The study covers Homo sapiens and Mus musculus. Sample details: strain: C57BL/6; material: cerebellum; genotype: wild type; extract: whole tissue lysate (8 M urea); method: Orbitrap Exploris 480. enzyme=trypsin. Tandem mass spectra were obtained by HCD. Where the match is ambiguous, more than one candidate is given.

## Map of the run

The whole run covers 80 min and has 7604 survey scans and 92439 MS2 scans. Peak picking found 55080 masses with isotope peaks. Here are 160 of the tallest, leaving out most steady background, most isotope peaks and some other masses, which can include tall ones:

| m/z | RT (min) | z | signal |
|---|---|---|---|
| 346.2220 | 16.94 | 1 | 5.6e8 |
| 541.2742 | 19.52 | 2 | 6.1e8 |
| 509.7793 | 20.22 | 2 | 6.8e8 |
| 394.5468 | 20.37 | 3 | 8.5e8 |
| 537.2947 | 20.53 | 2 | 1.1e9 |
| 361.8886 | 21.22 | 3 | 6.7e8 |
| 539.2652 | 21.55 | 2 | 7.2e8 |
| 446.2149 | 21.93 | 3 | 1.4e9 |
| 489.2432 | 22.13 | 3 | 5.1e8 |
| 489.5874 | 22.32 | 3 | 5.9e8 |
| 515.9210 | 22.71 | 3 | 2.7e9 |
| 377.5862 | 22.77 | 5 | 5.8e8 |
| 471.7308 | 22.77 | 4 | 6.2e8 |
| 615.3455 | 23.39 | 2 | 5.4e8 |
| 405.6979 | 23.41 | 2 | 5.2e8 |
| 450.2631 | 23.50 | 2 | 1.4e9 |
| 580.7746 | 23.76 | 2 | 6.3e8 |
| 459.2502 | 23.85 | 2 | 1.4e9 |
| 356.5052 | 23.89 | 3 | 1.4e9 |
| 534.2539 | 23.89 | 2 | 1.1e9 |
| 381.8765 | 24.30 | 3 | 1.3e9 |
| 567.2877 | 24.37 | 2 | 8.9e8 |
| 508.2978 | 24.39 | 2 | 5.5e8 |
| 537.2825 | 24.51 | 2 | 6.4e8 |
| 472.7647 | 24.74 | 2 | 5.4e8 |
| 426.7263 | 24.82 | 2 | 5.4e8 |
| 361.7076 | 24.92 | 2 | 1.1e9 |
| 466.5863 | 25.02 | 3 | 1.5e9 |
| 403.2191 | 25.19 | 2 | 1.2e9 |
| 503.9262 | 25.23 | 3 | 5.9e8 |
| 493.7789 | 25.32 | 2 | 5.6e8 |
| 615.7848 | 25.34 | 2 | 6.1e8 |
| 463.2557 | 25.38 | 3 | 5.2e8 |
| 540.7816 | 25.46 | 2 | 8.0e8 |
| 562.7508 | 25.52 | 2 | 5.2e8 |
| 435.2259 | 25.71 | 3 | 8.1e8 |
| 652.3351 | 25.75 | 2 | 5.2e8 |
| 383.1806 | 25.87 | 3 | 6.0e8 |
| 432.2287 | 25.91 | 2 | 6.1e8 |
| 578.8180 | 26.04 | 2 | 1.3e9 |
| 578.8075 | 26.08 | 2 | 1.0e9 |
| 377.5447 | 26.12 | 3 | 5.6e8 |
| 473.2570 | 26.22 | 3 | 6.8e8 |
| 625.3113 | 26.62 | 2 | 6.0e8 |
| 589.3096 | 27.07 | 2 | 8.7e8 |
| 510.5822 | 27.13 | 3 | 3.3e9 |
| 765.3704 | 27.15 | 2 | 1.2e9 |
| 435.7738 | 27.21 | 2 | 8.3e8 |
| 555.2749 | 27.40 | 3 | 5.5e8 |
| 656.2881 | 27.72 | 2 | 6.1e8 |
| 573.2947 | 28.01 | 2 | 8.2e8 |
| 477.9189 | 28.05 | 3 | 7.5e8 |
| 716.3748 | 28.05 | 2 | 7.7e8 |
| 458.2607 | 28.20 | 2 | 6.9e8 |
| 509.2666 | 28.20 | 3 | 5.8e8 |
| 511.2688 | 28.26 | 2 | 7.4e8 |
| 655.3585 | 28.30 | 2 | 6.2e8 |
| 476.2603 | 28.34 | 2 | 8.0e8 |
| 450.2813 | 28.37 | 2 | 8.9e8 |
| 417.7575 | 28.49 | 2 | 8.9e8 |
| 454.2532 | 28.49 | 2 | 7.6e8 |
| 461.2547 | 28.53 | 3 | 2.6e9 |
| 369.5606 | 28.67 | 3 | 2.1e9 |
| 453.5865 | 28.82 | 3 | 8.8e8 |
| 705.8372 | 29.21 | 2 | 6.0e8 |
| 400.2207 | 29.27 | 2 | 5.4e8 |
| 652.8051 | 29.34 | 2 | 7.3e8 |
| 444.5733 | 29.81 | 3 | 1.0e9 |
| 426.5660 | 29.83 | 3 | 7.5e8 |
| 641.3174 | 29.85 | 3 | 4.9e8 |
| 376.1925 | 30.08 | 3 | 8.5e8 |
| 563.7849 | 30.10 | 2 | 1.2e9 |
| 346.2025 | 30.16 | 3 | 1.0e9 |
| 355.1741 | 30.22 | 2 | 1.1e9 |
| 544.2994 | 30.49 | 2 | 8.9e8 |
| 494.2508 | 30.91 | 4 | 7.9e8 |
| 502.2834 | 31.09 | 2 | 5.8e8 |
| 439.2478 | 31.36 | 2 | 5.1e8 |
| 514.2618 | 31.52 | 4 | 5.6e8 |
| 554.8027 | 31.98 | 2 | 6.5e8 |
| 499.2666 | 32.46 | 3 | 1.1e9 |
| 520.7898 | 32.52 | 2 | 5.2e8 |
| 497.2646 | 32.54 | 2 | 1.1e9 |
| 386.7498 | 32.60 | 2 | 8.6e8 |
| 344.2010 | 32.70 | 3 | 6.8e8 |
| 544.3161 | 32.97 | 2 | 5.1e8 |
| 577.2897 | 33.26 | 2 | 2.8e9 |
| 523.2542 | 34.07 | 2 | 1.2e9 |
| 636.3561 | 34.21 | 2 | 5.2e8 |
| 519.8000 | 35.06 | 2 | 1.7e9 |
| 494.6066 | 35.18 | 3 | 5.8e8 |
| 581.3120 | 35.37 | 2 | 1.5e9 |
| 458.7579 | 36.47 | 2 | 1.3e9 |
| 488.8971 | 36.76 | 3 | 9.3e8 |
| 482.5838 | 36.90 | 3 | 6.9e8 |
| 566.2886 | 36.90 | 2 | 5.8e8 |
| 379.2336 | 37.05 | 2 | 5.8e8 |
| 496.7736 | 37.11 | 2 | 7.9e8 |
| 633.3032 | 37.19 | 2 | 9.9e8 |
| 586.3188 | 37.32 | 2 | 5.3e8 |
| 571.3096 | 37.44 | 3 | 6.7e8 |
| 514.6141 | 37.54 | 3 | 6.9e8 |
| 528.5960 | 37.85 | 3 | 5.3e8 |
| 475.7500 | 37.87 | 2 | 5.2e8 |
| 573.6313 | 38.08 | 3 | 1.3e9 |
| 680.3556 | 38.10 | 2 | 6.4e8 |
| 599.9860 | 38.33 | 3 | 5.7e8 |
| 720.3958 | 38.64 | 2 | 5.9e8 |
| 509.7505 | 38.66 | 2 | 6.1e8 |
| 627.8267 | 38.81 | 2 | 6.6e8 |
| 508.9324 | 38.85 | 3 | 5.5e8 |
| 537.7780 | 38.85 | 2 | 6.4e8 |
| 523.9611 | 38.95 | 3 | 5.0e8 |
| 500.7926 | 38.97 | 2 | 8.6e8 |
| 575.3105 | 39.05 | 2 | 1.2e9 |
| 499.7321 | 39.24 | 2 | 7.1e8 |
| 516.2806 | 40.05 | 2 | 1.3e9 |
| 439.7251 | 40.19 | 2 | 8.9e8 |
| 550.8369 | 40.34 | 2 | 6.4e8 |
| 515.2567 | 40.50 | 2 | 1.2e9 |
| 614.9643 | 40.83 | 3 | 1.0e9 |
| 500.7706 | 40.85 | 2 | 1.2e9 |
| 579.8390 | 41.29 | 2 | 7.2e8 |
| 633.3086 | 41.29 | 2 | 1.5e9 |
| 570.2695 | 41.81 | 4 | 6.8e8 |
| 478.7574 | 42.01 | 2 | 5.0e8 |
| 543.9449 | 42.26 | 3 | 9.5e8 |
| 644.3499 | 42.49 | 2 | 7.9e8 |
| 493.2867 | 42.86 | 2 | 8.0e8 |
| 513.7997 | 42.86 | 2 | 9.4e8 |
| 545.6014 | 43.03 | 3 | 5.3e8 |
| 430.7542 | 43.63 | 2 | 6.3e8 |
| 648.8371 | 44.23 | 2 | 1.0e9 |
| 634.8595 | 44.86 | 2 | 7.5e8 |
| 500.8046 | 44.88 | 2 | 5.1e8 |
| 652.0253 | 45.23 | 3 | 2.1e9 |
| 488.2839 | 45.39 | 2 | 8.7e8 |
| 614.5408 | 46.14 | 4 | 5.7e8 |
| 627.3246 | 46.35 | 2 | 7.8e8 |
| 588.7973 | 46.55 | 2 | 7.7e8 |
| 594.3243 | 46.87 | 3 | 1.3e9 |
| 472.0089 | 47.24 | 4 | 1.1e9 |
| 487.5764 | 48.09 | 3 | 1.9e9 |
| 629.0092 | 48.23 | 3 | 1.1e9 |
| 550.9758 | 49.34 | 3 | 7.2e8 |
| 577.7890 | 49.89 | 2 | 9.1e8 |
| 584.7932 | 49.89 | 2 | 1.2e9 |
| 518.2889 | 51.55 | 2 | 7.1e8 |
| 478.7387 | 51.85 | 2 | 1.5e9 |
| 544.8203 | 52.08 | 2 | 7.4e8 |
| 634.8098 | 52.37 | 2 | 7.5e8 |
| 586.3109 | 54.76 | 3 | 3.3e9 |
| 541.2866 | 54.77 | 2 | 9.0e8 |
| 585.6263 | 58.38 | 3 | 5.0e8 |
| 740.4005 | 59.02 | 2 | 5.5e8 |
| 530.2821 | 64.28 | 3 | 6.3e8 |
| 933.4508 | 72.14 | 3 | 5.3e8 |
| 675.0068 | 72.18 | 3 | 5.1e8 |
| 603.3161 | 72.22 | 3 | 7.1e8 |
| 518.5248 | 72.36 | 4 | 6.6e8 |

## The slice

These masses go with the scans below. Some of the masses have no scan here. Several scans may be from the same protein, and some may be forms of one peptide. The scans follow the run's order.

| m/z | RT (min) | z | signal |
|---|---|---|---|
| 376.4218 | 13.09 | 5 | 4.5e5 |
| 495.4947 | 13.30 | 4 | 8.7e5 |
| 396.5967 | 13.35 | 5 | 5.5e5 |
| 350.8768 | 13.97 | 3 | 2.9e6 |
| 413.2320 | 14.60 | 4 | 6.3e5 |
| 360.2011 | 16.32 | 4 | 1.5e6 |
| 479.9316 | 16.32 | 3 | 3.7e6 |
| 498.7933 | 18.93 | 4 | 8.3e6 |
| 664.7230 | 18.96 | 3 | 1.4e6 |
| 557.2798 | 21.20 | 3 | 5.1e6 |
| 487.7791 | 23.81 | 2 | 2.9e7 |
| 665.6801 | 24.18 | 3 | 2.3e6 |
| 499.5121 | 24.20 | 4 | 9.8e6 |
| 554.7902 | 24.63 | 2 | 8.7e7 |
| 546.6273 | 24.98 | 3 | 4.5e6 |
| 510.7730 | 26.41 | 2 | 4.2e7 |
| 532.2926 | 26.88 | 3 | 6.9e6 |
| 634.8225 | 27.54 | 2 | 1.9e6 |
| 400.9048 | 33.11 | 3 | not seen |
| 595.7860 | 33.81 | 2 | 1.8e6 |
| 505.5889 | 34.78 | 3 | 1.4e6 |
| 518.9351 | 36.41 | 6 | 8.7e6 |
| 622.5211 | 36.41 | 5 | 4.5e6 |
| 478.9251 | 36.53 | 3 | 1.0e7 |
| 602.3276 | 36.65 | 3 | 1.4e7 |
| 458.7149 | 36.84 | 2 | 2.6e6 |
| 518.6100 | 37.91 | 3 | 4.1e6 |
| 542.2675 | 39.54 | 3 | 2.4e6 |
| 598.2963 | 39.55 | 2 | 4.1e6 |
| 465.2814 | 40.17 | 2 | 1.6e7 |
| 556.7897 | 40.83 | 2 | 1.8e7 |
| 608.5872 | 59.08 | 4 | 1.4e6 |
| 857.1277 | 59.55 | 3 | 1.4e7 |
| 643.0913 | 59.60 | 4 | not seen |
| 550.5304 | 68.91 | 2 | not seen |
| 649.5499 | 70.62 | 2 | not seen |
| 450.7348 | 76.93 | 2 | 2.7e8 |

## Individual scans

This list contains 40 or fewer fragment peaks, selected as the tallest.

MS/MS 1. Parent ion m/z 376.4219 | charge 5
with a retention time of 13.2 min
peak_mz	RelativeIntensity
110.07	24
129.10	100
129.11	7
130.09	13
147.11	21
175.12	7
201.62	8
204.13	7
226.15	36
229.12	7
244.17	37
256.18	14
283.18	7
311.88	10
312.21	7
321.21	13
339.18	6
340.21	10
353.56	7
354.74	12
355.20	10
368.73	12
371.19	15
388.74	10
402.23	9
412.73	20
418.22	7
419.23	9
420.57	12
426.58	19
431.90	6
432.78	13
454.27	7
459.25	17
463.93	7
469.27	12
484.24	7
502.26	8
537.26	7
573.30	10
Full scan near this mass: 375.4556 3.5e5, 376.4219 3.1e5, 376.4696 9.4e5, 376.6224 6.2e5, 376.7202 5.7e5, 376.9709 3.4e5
Explained peaks: y1 = 147.11, y2 = 204.13, y4 = 402.23, y4++ = 201.62, y9++ = 459.25, b4++ = 256.18, b6++ = 368.73, b7++ = 432.78, b8+++ = 321.21, b9+++ = 353.56, y1-H2O = 129.10, y1-NH3 = 130.09, a1 = 129.11, Imm-H = 110.07
Plausible peptides: {"RRVVPQKPPPSPHPTGK": "99%"}
Source protein: Isoform 2 of Protein OS-9 (Os9, Q8K2C7-2) (or a close relative)

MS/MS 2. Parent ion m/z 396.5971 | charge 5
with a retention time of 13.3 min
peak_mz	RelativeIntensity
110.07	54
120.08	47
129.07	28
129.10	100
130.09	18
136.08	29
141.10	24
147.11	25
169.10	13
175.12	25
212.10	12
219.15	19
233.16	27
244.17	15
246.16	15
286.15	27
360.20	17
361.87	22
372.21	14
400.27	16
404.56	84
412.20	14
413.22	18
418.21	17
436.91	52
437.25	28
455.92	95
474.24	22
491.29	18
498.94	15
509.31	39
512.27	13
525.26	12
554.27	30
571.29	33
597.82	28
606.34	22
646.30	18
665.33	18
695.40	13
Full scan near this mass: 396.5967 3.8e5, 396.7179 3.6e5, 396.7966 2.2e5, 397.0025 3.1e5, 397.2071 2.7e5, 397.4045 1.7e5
Explained peaks: y1 = 175.12, y2 = 246.16, y3 = 360.20, y4 = 474.24, y5 = 571.29, y5++ = 286.15, b2 = 129.07, y5-NH3 = 554.27, b13-H2O++ = 646.30, Imm-H = 110.07
Plausible peptides: {"GAEGHPGERPPHSVPNNAR": "90%"}
Source protein: N-alpha-acetyltransferase 30 (Naa30, Q8CES0)

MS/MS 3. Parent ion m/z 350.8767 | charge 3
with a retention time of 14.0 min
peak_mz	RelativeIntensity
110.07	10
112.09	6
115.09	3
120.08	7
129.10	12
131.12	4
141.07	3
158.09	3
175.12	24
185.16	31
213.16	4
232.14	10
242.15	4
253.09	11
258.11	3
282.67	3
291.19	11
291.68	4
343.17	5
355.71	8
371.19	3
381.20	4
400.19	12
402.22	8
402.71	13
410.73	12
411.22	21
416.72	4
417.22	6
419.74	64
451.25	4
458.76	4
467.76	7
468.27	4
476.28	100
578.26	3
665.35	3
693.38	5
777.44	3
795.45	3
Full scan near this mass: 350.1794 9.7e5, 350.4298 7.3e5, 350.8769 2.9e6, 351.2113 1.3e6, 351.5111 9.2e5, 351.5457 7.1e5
Explained peaks: y1 = 175.12, y4++ = 291.19, y5++ = 355.71, y6++ = 419.74, y7++ = 476.28, b2 = 213.16, y1-NH3 = 158.09, y3-NH3 = 451.25, y4-NH3++ = 282.67, y5-NH3 = 693.38, y6-H2O++ = 410.73, y6-NH3++ = 411.22, y7-NH3++ = 467.76, a2 = 185.16, internal-LQ = 242.15, internal-QE = 258.11, internal-LQE = 371.19, Imm-H = 110.07, Imm-R-NH3 = 112.09
Plausible peptides: {"VLQEIHRR": "99%"}
Source protein: Inactive dipeptidyl peptidase 10 (Dpp10, Q6NXK7)

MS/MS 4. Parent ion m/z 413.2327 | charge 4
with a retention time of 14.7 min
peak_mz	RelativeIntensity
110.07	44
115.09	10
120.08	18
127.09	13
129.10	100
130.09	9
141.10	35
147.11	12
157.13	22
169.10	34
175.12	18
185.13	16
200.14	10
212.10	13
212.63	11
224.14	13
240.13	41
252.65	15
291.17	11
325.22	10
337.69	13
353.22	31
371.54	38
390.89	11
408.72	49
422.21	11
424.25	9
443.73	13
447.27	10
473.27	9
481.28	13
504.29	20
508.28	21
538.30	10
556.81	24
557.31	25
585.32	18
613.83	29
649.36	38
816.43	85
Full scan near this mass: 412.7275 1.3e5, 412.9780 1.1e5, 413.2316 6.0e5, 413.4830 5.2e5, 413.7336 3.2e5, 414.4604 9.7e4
Explained peaks: y1 = 147.11, y4 = 447.27, y4++ = 224.14, y5 = 504.29, y5++ = 252.65, y9 = 816.43, y9++ = 408.72, y11++ = 508.28, y12++ = 556.81, y12+++ = 371.54, y13++ = 585.32, y14++ = 613.83, y15++ = 649.36, b2 = 169.10, b3 = 240.13, b4 = 353.22, b5 = 424.25, b6 = 481.28, b7 = 538.30, y1-H2O = 129.10, y1-NH3 = 130.09, a2 = 141.10, a4 = 325.22, internal-AL-CO = 157.13, internal-AL = 185.13, internal-AK = 200.14, internal-GGP = 212.10
Plausible peptides: {"PAALAGGPAKPGGTGGSRK": "99%"}
Source protein: Cullin-4A (Cul4a, Q3TCH7)

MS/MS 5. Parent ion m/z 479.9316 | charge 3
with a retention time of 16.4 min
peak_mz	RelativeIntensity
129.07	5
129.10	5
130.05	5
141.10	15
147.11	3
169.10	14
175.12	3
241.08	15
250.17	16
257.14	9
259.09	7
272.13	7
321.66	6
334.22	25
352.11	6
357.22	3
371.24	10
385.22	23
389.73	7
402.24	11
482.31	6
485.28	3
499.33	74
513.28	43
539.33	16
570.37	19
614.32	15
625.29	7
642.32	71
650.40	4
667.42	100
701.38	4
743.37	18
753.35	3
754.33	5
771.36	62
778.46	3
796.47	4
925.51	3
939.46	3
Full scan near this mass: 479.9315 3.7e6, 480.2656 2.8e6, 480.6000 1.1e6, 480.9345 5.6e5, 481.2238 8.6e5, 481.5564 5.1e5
Explained peaks: y1 = 147.11, y4 = 499.33, y4++ = 250.17, y5 = 570.37, y6 = 667.42, y6++ = 334.22, y7 = 796.47, y8 = 925.51, b2 = 272.13, b3 = 385.22, b4 = 513.28, b4++ = 257.14, b5 = 642.32, b5++ = 321.66, b6 = 771.36, b8 = 939.46, y1-H2O = 129.10, y4-NH3 = 482.31, y6-NH3 = 650.40, y7-H2O = 778.46, y7-H2O++ = 389.73, b5-NH3 = 625.29, b6-H2O = 753.35, b6-NH3 = 754.33, a3 = 357.22, a4 = 485.28, a5 = 614.32, a6 = 743.37, internal-PA-CO = 141.10, internal-PA = 169.10, internal-EE-H2O = 241.08, internal-EE = 259.09
Plausible peptides: {"RDLQEEPAPVRK": "99%"}
Source protein: Leucine-rich PPR motif-containing protein, mitochondrial (Lrpprc, Q6PB66)

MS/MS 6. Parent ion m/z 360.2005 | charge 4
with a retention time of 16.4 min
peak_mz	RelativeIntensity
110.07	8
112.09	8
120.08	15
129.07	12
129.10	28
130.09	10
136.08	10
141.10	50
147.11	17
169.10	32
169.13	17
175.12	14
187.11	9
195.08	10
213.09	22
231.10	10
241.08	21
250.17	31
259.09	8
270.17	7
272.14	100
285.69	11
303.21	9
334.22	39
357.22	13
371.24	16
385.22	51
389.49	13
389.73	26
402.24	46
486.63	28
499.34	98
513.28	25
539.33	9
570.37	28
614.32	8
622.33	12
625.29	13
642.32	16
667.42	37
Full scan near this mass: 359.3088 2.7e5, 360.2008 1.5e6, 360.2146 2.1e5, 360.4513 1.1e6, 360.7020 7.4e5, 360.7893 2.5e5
The same neutral mass as scan 5, at another charge and at about the same time. Recurring here: that scan's b4, b5, y1, y4, y4++, y5, y6 and y6++.
Explained peaks: y1 = 147.11, y2 = 303.21, y4 = 499.34, y4++ = 250.17, y5 = 570.37, y5++ = 285.69, y6 = 667.42, y6++ = 334.22, b2 = 272.14, b3 = 385.22, b4 = 513.28, b5 = 642.32, y1-H2O = 129.10, y1-NH3 = 130.09, y7-H2O++ = 389.73, b5-NH3 = 625.29, a3 = 357.22, a5 = 614.32, internal-PA-CO = 141.10, internal-PA = 169.10, internal-EE-CO = 231.10, internal-EE-H2O = 241.08, internal-EE = 259.09, Imm-R-NH3 = 112.09
Plausible peptides: {"RDLQEEPAPVRK": "99%"}
Source protein: Leucine-rich PPR motif-containing protein, mitochondrial (Lrpprc, Q6PB66)

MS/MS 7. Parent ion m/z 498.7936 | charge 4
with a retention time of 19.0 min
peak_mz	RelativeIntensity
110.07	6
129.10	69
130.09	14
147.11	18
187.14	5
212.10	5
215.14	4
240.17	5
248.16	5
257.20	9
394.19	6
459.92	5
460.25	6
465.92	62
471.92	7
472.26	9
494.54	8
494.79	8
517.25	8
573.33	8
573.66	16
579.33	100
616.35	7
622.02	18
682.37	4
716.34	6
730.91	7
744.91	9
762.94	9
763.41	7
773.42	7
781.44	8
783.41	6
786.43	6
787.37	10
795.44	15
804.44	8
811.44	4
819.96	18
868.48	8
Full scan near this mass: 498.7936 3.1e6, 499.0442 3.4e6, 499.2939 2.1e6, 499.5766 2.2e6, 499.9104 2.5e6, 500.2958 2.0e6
Explained peaks: y1 = 147.11, y2 = 248.16, y14++ = 762.94, y15++ = 819.96, y16++ = 868.48, y16+++ = 579.33, y17+++ = 622.02, b2 = 257.20, b2++ = 129.10, y1-NH3 = 130.09, y15-NH3++ = 811.44, b2-NH3 = 240.17, precursor-NH3++++ = 494.54, internal-IT-CO = 187.14, internal-PN = 212.10, internal-IT = 215.14, precursor-NH3++++ isotope = 494.79
Plausible peptides: {"KKPNATRPVTPPRGMITK": "90%"}
Source protein: Serine/threonine-protein phosphatase PP1-gamma catalytic subunit (Ppp1cc, P63087)

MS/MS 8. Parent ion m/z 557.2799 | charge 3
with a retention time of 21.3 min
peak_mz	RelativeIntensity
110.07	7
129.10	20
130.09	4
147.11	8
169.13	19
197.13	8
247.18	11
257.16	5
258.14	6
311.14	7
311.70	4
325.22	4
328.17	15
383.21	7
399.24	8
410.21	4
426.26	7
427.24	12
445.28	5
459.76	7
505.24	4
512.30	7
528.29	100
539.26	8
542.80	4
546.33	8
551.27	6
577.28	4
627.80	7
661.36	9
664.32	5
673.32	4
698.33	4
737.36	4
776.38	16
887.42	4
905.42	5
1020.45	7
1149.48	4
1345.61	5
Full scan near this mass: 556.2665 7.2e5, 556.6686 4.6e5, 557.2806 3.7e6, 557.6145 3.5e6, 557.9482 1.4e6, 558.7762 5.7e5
Explained peaks: y1 = 147.11, y4 = 445.28, y5 = 546.33, y6 = 661.36, y7 = 776.38, y8 = 905.42, y9 = 1020.45, y10 = 1149.48, y12 = 1345.61, y13++ = 737.36, b2 = 197.13, b3 = 325.22, b7++ = 383.21, b9++ = 505.24, b13++ = 698.33, y1-H2O = 129.10, y1-NH3 = 130.09, y2-H2O = 257.16, y2-NH3 = 258.14, y8-H2O = 887.42, a2 = 169.13, precursor-H2O+++ = 551.27
Plausible peptides: {"PVKPVEDEDDTGLQK": "99%"}
Source protein: Protocadherin 1 (Pcdh1, Q8CFX3)

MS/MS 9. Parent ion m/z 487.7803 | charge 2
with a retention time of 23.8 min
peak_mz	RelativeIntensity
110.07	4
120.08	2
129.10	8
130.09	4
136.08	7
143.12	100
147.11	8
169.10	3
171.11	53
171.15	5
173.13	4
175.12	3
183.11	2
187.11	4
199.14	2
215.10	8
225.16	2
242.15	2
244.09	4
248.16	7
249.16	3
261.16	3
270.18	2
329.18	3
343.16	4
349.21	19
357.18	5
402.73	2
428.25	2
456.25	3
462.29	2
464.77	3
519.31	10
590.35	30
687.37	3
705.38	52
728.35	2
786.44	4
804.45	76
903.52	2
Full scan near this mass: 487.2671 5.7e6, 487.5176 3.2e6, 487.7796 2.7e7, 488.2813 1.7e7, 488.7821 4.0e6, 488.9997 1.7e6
Explained peaks: y1 = 147.11, y2 = 248.16, y3 = 349.21, y4 = 462.29, y5 = 519.31, y6 = 590.35, y7 = 705.38, y8 = 804.45, y8++ = 402.73, y9 = 903.52, b2 = 171.11, b3 = 270.18, b5 = 456.25, y1-H2O = 129.10, y1-NH3 = 130.09, y7-H2O = 687.37, y8-H2O = 786.44, a2 = 143.12, a5 = 428.25, internal-VV-CO = 171.15, internal-VD-CO = 187.11, internal-VV = 199.14, internal-VD = 215.10, internal-AGI = 242.15, internal-DAG = 244.09, internal-DAGI = 357.18
Plausible peptides: {"AVVDAGITTK": "99%"}
Source protein: Protein PALS2 (Pals2, Q9JLB0)

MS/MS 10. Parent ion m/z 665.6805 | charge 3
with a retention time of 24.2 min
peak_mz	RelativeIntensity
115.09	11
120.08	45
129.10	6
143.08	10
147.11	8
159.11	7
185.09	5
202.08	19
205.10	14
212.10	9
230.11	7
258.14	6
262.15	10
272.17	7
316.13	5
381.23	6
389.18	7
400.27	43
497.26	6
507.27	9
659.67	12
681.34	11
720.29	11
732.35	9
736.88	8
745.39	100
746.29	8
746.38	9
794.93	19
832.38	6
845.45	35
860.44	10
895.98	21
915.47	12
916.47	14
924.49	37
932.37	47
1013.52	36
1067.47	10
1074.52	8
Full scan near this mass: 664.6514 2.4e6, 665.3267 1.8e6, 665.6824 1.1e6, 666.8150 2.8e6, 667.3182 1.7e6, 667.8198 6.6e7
Explained peaks: y1 = 147.11, y12++ = 745.39, y13++ = 794.93, y14++ = 845.45, y15++ = 895.98, y16++ = 924.49, b2 = 205.10, b15++ = 860.44, y1-H2O = 129.10, y2-H2O = 258.14, y12-NH3++ = 736.88, y16-H2O++ = 915.47, b4-H2O = 389.18, precursor-H2O+++ = 659.67, Imm-F = 120.08
Plausible peptides: {"FGTTVPFTSRKPREDEK": "90%"}
Source protein: Protein PALS2 (Pals2, Q9JLB0)

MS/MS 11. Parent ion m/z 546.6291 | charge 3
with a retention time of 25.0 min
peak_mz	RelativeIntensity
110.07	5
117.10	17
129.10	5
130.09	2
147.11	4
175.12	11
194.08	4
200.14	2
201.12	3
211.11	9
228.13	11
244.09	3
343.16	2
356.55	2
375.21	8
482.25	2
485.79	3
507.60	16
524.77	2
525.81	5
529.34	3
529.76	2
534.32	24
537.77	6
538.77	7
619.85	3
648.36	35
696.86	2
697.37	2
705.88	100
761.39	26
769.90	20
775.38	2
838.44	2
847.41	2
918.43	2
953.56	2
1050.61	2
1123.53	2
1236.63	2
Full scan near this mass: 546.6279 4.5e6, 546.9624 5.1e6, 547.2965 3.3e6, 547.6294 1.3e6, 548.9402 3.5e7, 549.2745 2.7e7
Explained peaks: y1 = 175.12, y9++ = 485.79, y10++ = 534.32, y12++ = 619.85, y13++ = 648.36, y14++ = 705.88, y15++ = 769.90, b2 = 228.13, b3 = 343.16, y9-NH3 = 953.56, y10-NH3 = 1050.61, y10-NH3++ = 525.81, y14-H2O++ = 696.86, y14-NH3++ = 697.37, y15-NH3++ = 761.39, b2-NH3 = 211.11, a2 = 200.14, internal-QD = 244.09
Plausible peptides: {"VQDGGNPPRASSALLR": "90%"}
Source protein: Protocadherin 1 (Pcdh1, Q8CFX3)

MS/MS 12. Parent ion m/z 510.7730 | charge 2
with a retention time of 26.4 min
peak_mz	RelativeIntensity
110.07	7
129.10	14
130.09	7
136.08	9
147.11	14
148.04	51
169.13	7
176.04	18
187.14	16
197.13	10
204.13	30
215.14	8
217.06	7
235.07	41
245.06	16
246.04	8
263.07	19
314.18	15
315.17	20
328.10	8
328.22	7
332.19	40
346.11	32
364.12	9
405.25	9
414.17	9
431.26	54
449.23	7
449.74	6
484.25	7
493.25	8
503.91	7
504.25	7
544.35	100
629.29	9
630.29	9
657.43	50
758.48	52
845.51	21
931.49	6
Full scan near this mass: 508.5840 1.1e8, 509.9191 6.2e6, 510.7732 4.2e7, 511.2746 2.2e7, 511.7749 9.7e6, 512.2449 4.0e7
Explained peaks: none made
Plausible peptides: unassigned

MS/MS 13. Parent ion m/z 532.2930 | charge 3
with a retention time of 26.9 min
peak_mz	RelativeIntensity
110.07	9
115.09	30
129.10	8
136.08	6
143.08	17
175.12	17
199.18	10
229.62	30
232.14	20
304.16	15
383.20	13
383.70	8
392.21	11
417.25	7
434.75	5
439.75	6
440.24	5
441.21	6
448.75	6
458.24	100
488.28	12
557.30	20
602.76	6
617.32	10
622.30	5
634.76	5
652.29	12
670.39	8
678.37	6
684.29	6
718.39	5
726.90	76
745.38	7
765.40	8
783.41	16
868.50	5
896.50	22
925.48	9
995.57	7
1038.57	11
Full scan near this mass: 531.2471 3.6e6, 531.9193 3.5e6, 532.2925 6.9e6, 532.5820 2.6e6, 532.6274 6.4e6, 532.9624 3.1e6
Explained peaks: y1 = 175.12, y2 = 232.14, y4 = 458.24, y4++ = 229.62, y5 = 557.30, y6 = 670.39, y13++ = 678.37, y14++ = 726.90, b2 = 143.08, b10 = 925.48, b11 = 1038.57, y4-NH3 = 441.21, y14-NH3++ = 718.39, a2 = 115.09
Plausible peptides: {"AAPLRTGNGSLVPEGR": "90%"}
Source protein: calcium/calmodulin-dependent protein kinase (Camk2g, A0A2I3BQP6)

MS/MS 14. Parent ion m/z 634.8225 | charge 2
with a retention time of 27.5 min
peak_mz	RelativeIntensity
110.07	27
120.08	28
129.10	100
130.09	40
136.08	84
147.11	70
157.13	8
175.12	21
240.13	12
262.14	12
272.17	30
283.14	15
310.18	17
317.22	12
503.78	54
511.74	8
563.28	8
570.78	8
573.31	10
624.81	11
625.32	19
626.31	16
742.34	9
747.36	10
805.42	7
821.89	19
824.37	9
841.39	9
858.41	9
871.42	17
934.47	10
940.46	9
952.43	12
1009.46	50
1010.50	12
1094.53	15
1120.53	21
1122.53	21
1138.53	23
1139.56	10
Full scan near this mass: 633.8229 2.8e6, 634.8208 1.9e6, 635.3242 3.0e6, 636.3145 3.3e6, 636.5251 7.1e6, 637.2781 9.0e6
Explained peaks: y1 = 147.11, y3 = 317.22, y10++ = 503.78, b8 = 824.37, b9 = 952.43, b11 = 1122.53, y1-H2O = 129.10, y1-NH3 = 130.09, a11 = 1094.53, precursor-NH3++ = 626.31, Imm-F = 120.08
Plausible peptides: {"FDGRGSGFQGLK": "90%"}
Source protein: Inactive dipeptidyl peptidase 10 (Dpp10, Q6NXK7)

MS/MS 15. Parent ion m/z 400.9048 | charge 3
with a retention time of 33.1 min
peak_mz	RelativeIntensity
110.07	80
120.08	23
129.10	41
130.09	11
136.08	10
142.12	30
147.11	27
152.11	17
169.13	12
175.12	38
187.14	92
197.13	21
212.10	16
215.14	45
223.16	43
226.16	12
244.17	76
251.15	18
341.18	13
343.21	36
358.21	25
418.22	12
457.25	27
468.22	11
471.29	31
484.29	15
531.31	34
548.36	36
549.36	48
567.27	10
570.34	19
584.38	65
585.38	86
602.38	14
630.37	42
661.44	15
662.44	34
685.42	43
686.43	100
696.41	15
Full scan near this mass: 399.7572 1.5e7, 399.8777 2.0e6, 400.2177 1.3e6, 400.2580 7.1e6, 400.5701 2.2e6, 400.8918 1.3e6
Explained peaks: y1 = 175.12, y3 = 343.21, y4 = 457.25, y5 = 570.34, b3 = 418.22, b4 = 531.31, b5 = 630.37, a5 = 602.38, Imm-F = 120.08
Plausible peptides: {"NRFIVLNPAR picked at isotope +1": "99%"}
Source protein: Protein PALS2 (Pals2, Q9JLB0)

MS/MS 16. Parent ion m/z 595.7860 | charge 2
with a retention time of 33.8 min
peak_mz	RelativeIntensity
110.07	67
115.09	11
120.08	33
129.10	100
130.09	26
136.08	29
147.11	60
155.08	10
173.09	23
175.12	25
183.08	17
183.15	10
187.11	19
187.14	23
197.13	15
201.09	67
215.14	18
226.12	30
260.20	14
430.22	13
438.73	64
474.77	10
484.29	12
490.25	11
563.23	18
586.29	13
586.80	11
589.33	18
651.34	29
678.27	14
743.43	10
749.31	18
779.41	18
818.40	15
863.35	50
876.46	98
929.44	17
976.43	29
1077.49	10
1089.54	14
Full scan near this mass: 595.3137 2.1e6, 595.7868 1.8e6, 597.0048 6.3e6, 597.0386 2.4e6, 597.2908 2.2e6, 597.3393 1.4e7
Explained peaks: y1 = 175.12, y5 = 678.27, y6 = 749.31, y7 = 863.35, y8 = 976.43, b2 = 215.14, b2-H2O = 197.13, a2 = 187.14
Plausible peptides: {"LTINADC[Carbamidomethyl]PMR": "99%"}
Source protein: Gamma-aminobutyric acid receptor subunit alpha-6 (Gabra6, P16305)

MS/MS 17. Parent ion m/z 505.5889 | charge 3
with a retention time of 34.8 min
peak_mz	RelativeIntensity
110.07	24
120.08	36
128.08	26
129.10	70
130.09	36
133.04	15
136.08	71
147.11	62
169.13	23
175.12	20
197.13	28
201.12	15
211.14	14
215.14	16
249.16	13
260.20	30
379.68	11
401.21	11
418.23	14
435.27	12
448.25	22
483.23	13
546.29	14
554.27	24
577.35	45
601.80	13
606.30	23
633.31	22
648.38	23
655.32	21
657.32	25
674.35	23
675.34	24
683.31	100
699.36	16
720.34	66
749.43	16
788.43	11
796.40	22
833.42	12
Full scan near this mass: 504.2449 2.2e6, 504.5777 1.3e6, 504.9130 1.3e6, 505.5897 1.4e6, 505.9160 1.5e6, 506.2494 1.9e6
Explained peaks: y1 = 175.12, y3 = 435.27, y5 = 577.35, y6 = 648.38, y7 = 749.43, b6 = 606.30, Imm-F = 120.08, Imm-C(cam) = 133.04, Imm-Y = 136.08
Plausible peptides: {"YRSAGAC[Carbamidomethyl]TAAAFLR": "90%"}
Source protein: Cytosol aminopeptidase (Lap3, Q9CPY7)
Another precursor seems to contribute: YRYAELSEEDLK (3+), giving y1 = 147.11, y2 = 260.20, b3 = 483.23, b4 = 554.27, y5 = 633.31, b5 = 683.31, y6 = 720.34, b6 = 796.40, y7 = 833.42

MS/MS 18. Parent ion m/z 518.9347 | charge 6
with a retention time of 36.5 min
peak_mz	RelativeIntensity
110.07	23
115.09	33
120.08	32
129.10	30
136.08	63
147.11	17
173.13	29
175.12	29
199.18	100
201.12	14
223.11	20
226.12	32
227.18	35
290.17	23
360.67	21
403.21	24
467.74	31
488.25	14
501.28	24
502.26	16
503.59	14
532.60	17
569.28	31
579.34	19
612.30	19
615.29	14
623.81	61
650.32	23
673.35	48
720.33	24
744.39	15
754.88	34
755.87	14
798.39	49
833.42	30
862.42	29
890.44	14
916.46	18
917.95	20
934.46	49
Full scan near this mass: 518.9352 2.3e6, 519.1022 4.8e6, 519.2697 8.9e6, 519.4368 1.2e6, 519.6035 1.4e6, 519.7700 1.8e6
Explained peaks: y1 = 175.12, y5 = 579.34, y5++ = 290.17, y10++ = 623.81, y11++ = 673.35, y12++ = 754.88, y12+++ = 503.59, y13++ = 798.39, y13+++ = 532.60, y14++ = 862.42, y16+++ = 650.32, b2 = 227.18, y10-NH3++ = 615.29, y15-NH3++ = 917.95, a2 = 199.18, internal-PQ = 226.12, internal-PSYRDT = 720.33, Imm-H = 110.07, Imm-Y = 136.08
Plausible peptides: {"ILPSYRDTITPQQSYVNMERHPAHVR": "90%"}
Source protein: Protein PALS2 (Pals2, Q9JLB0)

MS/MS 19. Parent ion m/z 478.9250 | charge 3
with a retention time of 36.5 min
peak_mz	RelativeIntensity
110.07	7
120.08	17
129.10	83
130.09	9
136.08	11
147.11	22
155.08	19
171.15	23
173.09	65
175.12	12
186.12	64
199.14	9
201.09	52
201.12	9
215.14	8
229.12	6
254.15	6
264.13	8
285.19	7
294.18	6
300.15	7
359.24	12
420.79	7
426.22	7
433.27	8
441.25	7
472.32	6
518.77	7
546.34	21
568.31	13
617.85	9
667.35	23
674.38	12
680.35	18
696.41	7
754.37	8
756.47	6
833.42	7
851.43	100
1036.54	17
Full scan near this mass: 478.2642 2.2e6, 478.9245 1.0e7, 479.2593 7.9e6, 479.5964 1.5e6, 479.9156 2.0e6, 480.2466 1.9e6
Explained peaks: y1 = 147.11, y2 = 294.18, y3 = 441.25, y5 = 667.35, y6 = 754.37, y7 = 851.43, y7++ = 426.22, y9 = 1036.54, y9++ = 518.77, y10++ = 568.31, y11++ = 617.85, b2 = 201.09, b3 = 300.15, y1-H2O = 129.10, y1-NH3 = 130.09, y7-H2O = 833.42, a2 = 173.09, internal-VV-CO = 171.15, internal-GK = 186.12, internal-VV = 199.14, internal-EV-CO = 201.12, internal-EV = 229.12, internal-VGK = 285.19, Imm-F = 120.08
Plausible peptides: {"AEVVGKPSPEFFK": "99%"}
Source protein: Phospholysine phosphohistidine inorganic pyrophosphate phosphatase (Lhpp, Q9D7I5)

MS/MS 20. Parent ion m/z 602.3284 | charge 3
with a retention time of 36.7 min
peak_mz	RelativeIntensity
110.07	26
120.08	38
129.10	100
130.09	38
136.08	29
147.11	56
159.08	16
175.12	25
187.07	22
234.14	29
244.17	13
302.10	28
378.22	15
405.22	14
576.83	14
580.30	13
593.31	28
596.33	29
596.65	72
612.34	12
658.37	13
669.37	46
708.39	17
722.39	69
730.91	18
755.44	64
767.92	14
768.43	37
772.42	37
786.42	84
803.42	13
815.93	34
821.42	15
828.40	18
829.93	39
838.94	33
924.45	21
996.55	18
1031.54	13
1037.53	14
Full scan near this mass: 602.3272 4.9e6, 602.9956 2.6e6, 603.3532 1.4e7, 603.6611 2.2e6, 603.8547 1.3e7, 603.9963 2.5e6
Explained peaks: y1 = 147.11, y2 = 234.14, y6++ = 405.22, y7 = 924.45, y8 = 1037.53, y13++ = 767.92, b5 = 612.34, b6 = 669.37, b7 = 768.43, b9 = 996.55, b10++ = 576.83, b12++ = 722.39, b13++ = 786.42, b14++ = 829.93, y1-H2O = 129.10, y1-NH3 = 130.09, b14-NH3++ = 821.42, precursor-H2O+++ = 596.33, precursor-NH3+++ = 596.65, internal-EG-CO = 159.08, internal-EG = 187.07, Imm-Y = 136.08
Plausible peptides: {"NRVLEGVIDRYQQSK": "99%"}
Source protein: E3 ubiquitin-protein ligase TRIM9 (Trim9, Q8C7M3)

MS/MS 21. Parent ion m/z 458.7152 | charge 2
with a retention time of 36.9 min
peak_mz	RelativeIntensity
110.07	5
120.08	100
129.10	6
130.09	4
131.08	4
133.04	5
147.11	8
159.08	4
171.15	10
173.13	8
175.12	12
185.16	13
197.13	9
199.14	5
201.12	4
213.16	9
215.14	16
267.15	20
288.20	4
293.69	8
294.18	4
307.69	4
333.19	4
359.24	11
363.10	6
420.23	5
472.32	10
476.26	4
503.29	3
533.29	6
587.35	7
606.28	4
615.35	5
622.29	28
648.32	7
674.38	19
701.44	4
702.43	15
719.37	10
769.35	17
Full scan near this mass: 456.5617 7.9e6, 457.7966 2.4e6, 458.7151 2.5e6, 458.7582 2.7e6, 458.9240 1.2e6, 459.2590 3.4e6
Explained peaks: y1 = 147.11, y3 = 420.23, y5 = 622.29, y6 = 769.35, y1-H2O = 129.10, y1-NH3 = 130.09, a2 = 267.15, internal-SDC[Carbamidomethyl] = 363.10, Imm-F = 120.08, Imm-C(cam) = 133.04
Plausible peptides: {"FFSDC[Carbamidomethyl]LK": "95%"}
Source protein: Inactive dipeptidyl peptidase 10 (Dpp10, Q6NXK7)

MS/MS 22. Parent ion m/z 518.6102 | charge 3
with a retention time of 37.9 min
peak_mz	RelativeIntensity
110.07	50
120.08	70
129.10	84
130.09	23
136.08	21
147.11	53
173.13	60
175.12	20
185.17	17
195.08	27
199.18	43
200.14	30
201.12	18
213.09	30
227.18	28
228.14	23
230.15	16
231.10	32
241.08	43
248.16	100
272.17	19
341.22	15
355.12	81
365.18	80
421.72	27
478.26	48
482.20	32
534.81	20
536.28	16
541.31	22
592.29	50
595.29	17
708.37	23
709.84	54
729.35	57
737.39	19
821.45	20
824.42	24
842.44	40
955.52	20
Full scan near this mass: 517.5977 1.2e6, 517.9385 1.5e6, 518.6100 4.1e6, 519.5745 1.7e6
Explained peaks: y1 = 147.11, y2 = 248.16, y6 = 592.29, y7 = 729.35, y7++ = 365.18, y8 = 842.44, y8++ = 421.72, y9 = 955.52, y9++ = 478.26, y10++ = 534.81, y1-H2O = 129.10, y1-NH3 = 130.09, y2-H2O = 230.15, b2-H2O = 241.08, b3-H2O = 355.12, a2 = 231.10, internal-IL-CO = 199.18, internal-NI-CO = 200.14, internal-IL = 227.18, internal-NI = 228.14, internal-NIL = 341.22, Imm-H = 110.07
Plausible peptides: {"EENILIIHGTADTK": "50%", "EENLLIIHGTADTK": "50%"}
The sequence fits with Ile and with Leu.
Source protein: Inactive dipeptidyl peptidase 10 (Dpp10, Q6NXK7)

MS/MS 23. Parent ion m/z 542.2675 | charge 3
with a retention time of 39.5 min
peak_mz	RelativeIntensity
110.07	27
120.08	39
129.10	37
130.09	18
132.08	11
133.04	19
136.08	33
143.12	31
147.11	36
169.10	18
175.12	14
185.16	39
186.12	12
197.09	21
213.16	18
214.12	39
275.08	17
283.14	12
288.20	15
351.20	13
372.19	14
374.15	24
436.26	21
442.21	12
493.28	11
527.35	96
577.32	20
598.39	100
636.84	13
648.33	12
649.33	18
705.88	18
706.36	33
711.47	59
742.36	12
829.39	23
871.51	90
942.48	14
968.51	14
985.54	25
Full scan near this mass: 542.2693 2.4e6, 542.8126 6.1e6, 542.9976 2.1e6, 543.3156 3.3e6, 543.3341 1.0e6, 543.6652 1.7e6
Explained peaks: y1 = 147.11, y5 = 577.32, y6 = 706.36, y1-H2O = 129.10, y1-NH3 = 130.09
Plausible peptides: {"TSQVTSSDLESTLEK": "60%", "something unlisted": "40%"}
Source protein: Leucine-rich PPR motif-containing protein, mitochondrial (Lrpprc, Q6PB66), if the peptide is right

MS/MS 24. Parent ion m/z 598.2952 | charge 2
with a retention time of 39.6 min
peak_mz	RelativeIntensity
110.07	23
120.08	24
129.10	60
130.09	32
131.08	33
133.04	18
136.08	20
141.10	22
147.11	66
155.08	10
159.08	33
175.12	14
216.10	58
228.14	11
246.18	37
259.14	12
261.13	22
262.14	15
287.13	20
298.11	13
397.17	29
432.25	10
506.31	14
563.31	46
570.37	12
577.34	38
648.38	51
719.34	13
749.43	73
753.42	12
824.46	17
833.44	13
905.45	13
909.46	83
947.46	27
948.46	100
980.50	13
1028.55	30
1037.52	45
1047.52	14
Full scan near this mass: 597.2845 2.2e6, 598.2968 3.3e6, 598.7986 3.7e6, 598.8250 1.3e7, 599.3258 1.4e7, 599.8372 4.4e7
Compared with scan 17, the neutral mass is about 319.17 Da lighter. Recurring here: scan 17's y1, y5, y6 and y7. Moved by the same mass: that scan's b6 to 287.13 (b4 here).
Explained peaks: y1 = 175.12, y4 = 506.31, y5 = 577.34, y6 = 648.38, y7 = 749.43, y8 = 909.46, y9 = 980.50, y10 = 1037.52, b2 = 159.08, b3 = 216.10, b4 = 287.13, a2 = 131.08, a4 = 259.14, Imm-F = 120.08, Imm-C(cam) = 133.04
Plausible peptides: {"SAGAC[Carbamidomethyl]TAAAFLR": "99%"}
Source protein: Cytosol aminopeptidase (Lap3, Q9CPY7)
Another precursor seems to contribute: APGFAHLAGLDK (2+), giving y1 = 147.11, y4 = 432.25, y7 = 753.42, y8 = 824.46, y10 = 1028.55

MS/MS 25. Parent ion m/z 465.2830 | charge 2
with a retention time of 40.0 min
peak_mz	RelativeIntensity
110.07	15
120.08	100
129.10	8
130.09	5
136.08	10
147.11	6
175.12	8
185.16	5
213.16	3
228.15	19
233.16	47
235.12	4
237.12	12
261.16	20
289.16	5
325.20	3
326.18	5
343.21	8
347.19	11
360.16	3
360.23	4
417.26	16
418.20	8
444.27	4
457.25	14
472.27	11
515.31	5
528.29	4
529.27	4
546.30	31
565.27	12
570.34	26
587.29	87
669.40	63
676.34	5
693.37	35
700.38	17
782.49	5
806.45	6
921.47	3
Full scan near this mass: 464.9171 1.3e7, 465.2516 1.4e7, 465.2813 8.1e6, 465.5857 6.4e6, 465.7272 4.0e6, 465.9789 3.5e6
Explained peaks: y1 = 175.12, y3 = 343.21, y4 = 457.25, y5 = 570.34, y6 = 669.40, y7 = 782.49, b2 = 261.16, b3 = 360.23, y3-NH3 = 326.18, a2 = 233.16, internal-IV-CO = 185.16, internal-IV = 213.16, Imm-F = 120.08
Plausible peptides: {"FIVLNPAR": "99%"}
Source protein: Protein PALS2 (Pals2, Q9JLB0)
Another precursor seems to contribute: RAPFDLFENRK (3+), giving y1 = 147.11, b2 = 228.15, b3 = 325.20, y3 = 417.26, b4 = 472.27, y4 = 546.30, b5 = 587.29, y5 = 693.37, b6 = 700.38, y6 = 806.45, y7 = 921.47

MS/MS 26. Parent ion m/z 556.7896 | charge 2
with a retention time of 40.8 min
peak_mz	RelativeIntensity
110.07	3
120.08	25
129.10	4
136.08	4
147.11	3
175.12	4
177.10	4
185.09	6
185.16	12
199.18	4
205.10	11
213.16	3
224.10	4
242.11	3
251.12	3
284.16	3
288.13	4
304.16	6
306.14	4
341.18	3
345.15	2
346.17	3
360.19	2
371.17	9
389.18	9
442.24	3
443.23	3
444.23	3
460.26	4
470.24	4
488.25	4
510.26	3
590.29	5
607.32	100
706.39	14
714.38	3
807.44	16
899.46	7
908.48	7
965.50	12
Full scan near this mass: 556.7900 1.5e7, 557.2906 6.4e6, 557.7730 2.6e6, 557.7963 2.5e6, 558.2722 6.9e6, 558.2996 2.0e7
Explained peaks: y1 = 175.12, y4 = 510.26, y5 = 607.32, y5++ = 304.16, y6 = 706.39, y7 = 807.44, y8 = 908.48, y9 = 965.50, b2 = 205.10, b3 = 306.14, y3-NH3 = 346.17, y5-NH3 = 590.29, b3-H2O = 288.13, b4-H2O = 389.18, b5-H2O = 488.25, a2 = 177.10, Imm-F = 120.08
Plausible peptides: {"FGTTVPFTSR": "99%"}
Source protein: Protein PALS2 (Pals2, Q9JLB0)

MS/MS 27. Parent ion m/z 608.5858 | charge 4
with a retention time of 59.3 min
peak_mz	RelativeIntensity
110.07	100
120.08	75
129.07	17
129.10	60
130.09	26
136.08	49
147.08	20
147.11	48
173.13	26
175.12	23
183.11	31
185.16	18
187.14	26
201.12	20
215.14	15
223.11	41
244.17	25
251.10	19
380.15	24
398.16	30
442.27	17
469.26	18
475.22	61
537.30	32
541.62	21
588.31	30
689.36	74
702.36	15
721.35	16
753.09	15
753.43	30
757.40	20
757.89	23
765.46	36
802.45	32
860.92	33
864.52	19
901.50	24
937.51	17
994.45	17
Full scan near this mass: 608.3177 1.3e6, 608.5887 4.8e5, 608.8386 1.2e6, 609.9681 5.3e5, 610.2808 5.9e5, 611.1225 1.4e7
Explained peaks: y1 = 147.11, y7 = 765.46, y8 = 864.52, y12+++ = 442.27, y19+++ = 753.09, b8 = 994.45, y1-H2O = 129.10, y1-NH3 = 130.09, y4-NH3++ = 201.12, a2 = 147.08, internal-SEY = 380.15, Imm-H = 110.07, Imm-Y = 136.08, y19+++ isotope = 753.43
Plausible peptides: {"SSEYERIEIPIHIVPHITIGK": "90%"}
Source protein: Lys-63-specific deubiquitinase BRCC36 (Brcc3, P46737)

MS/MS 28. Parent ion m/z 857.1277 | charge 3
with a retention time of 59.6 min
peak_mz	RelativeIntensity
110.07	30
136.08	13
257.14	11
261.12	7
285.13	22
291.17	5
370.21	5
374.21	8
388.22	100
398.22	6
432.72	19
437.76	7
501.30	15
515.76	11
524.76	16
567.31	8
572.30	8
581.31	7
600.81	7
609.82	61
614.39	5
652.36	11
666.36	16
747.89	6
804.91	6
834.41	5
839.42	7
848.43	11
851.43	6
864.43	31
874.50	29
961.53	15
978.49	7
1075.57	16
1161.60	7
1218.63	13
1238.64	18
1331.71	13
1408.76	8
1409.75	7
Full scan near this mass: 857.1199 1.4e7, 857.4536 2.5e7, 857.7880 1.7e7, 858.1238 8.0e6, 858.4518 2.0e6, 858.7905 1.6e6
Explained peaks: y3 = 291.17, y4 = 388.22, y5 = 501.30, y6 = 614.39, y8 = 874.50, y8++ = 437.76, y9 = 961.53, y10 = 1075.57, y11 = 1238.64, b2 = 285.13, b3 = 398.22, b7 = 864.43, b7++ = 432.72, b9++ = 524.76, b10 = 1161.60, b10++ = 581.31, b11 = 1218.63, b11++ = 609.82, b12 = 1331.71, b12++ = 666.36, b13++ = 747.89, b14++ = 804.91, b15++ = 848.43, b17++ = 978.49, y4-H2O = 370.21, b9-H2O++ = 515.76, b10-H2O++ = 572.30, b11-H2O++ = 600.81, b15-H2O++ = 839.42, a2 = 257.14, internal-PY = 261.12, internal-PYI = 374.21, Imm-H = 110.07, Imm-Y = 136.08
Plausible peptides: {"HFILTHDPSLGIYNSPYIIPGSK": "90%"}
Source protein: D-amino-acid oxidase (Dao, P18894)

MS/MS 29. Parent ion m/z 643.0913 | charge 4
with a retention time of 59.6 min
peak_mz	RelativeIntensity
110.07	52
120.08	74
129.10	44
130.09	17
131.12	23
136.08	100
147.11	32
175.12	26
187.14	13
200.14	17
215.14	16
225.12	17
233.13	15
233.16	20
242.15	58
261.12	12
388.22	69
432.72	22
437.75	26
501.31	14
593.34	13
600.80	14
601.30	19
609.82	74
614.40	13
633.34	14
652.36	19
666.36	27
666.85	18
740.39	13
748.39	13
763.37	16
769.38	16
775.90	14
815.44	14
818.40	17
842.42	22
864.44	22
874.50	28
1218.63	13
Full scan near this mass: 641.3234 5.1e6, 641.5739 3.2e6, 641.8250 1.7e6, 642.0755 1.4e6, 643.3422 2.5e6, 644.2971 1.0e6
Same neutral mass as scan 28, in a different charge state and at about the same time. Recurring here: that scan's b11, b11++, b12++, y4, y5, y6, y8 and y8++.
Explained peaks: y1 = 147.11, y4 = 388.22, y5 = 501.31, y6 = 614.40, y8 = 874.50, y8++ = 437.75, b7 = 864.44, b7++ = 432.72, b11 = 1218.63, b11++ = 609.82, b12++ = 666.36, y1-H2O = 129.10, y1-NH3 = 130.09, y5-H2O++ = 242.15, internal-LT-CO = 187.14, internal-LT = 215.14, internal-PY-CO = 233.13, internal-PY = 261.12, Imm-H = 110.07, Imm-F = 120.08, Imm-Y = 136.08
Plausible peptides: {"HFILTHDPSLGIYNSPYIIPGSK": "90%"}
Source protein: D-amino-acid oxidase (Dao, P18894)

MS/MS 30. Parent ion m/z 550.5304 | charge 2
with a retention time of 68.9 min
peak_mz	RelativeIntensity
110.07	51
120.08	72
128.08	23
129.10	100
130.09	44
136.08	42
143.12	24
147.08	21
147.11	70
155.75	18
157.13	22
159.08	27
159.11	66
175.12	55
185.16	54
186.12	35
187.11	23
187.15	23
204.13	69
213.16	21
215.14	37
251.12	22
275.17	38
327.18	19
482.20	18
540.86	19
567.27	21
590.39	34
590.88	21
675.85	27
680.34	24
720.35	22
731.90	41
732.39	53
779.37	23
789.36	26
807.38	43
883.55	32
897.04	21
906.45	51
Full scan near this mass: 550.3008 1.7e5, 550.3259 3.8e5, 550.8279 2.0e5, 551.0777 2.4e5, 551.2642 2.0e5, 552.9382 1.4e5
Explained peaks: none made
Plausible peptides: unassigned

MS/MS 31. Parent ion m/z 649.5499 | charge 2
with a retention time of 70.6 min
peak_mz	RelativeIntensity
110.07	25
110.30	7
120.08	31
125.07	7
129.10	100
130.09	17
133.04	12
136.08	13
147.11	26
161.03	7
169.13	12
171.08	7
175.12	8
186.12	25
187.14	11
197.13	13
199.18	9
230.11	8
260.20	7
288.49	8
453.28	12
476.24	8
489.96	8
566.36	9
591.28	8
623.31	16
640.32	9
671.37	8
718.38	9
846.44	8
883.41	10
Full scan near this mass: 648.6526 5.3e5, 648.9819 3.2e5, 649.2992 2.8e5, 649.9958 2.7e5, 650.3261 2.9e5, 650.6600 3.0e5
Explained peaks: none made
Plausible peptides: not identified

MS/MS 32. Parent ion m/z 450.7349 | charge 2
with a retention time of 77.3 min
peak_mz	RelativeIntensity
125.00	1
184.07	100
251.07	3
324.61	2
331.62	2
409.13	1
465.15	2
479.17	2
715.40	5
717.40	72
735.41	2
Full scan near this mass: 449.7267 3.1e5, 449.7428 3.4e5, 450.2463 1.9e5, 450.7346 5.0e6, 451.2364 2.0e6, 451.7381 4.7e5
Explained peaks: none made
Plausible peptides: unassigned

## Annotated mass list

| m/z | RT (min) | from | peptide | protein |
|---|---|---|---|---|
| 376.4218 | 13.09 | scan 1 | RRVVPQKPPPSPHPTGK | Os9 (or a close relative) |
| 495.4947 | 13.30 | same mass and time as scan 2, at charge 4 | GAEGHPGERPPHSVPNNAR | Naa30 |
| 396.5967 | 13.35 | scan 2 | GAEGHPGERPPHSVPNNAR | Naa30 |
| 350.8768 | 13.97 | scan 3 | VLQEIHRR | Dpp10 |
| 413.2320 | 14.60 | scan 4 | PAALAGGPAKPGGTGGSRK | Cul4a |
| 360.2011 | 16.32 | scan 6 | RDLQEEPAPVRK | Lrpprc |
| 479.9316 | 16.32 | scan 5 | RDLQEEPAPVRK | Lrpprc |
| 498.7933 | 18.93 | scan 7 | KKPNATRPVTPPRGMITK | Ppp1cc |
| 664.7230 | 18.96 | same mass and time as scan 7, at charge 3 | KKPNATRPVTPPRGMITK | Ppp1cc |
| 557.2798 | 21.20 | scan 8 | PVKPVEDEDDTGLQK | Pcdh1 |
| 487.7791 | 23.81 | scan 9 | AVVDAGITTK | Pals2 |
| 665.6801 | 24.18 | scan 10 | FGTTVPFTSRKPREDEK | Pals2 |
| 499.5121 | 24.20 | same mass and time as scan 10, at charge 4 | FGTTVPFTSRKPREDEK | Pals2 |
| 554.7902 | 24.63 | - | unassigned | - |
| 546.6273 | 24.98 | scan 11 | VQDGGNPPRASSALLR | Pcdh1 |
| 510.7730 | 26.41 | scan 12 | unassigned | - |
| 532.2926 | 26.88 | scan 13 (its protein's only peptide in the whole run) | AAPLRTGNGSLVPEGR | Camk2g (rests on one peptide) |
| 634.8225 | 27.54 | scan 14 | FDGRGSGFQGLK | Dpp10 |
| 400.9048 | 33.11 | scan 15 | NRFIVLNPAR picked at isotope +1 | Pals2 |
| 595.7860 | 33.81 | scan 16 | LTINADC[Carbamidomethyl]PMR | Gabra6 |
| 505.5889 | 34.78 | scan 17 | YRSAGAC[Carbamidomethyl]TAAAFLR | Lap3 |
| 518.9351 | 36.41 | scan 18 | ILPSYRDTITPQQSYVNMERHPAHVR | Pals2 |
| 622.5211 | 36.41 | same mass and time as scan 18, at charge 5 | ILPSYRDTITPQQSYVNMERHPAHVR | Pals2 |
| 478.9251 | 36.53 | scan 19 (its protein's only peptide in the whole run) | AEVVGKPSPEFFK | Lhpp (rests on one peptide) |
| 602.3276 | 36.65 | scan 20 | NRVLEGVIDRYQQSK | Trim9 |
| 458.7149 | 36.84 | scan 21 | FFSDC[Carbamidomethyl]LK | Dpp10 |
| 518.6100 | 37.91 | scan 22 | EENILIIHGTADTK (I or L uncertain) | Dpp10 |
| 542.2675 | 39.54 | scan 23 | TSQVTSSDLESTLEK (uncertain) | Lrpprc, if the peptide is right |
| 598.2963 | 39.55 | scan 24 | SAGAC[Carbamidomethyl]TAAAFLR | Lap3 |
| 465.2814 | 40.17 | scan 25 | FIVLNPAR | Pals2 |
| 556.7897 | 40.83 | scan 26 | FGTTVPFTSR | Pals2 |
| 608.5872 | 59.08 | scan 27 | SSEYERIEIPIHIVPHITIGK | Brcc3 |
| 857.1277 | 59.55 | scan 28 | HFILTHDPSLGIYNSPYIIPGSK | Dao |
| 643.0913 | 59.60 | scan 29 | HFILTHDPSLGIYNSPYIIPGSK | Dao |
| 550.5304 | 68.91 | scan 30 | unassigned | - |
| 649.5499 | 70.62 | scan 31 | unassigned | - |
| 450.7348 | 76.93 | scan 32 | unassigned | - |

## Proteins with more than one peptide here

- Scans 3, 14, 21 and 22: 4 peptides of Inactive dipeptidyl peptidase 10 (Dpp10, Q6NXK7). These scans cover residues 600-619, 717-730 and 777-783 of its 797 residues.
- Scans 8 and 11: 2 peptides of Protocadherin 1 (Pcdh1, Q8CFX3). These scans cover residues 230-245 and 899-913 of its 1038 residues.
- Scans 9, 10, 15, 18, 25 and 26: 6 peptides of Protein PALS2 (Pals2, Q9JLB0). These scans cover residues 204-229, 369-395 and 483-492 of its 553 residues.
- Scans 17 and 24: 2 peptides of Cytosol aminopeptidase (Lap3, Q9CPY7). These scans cover residues 456-469 of its 519 residues.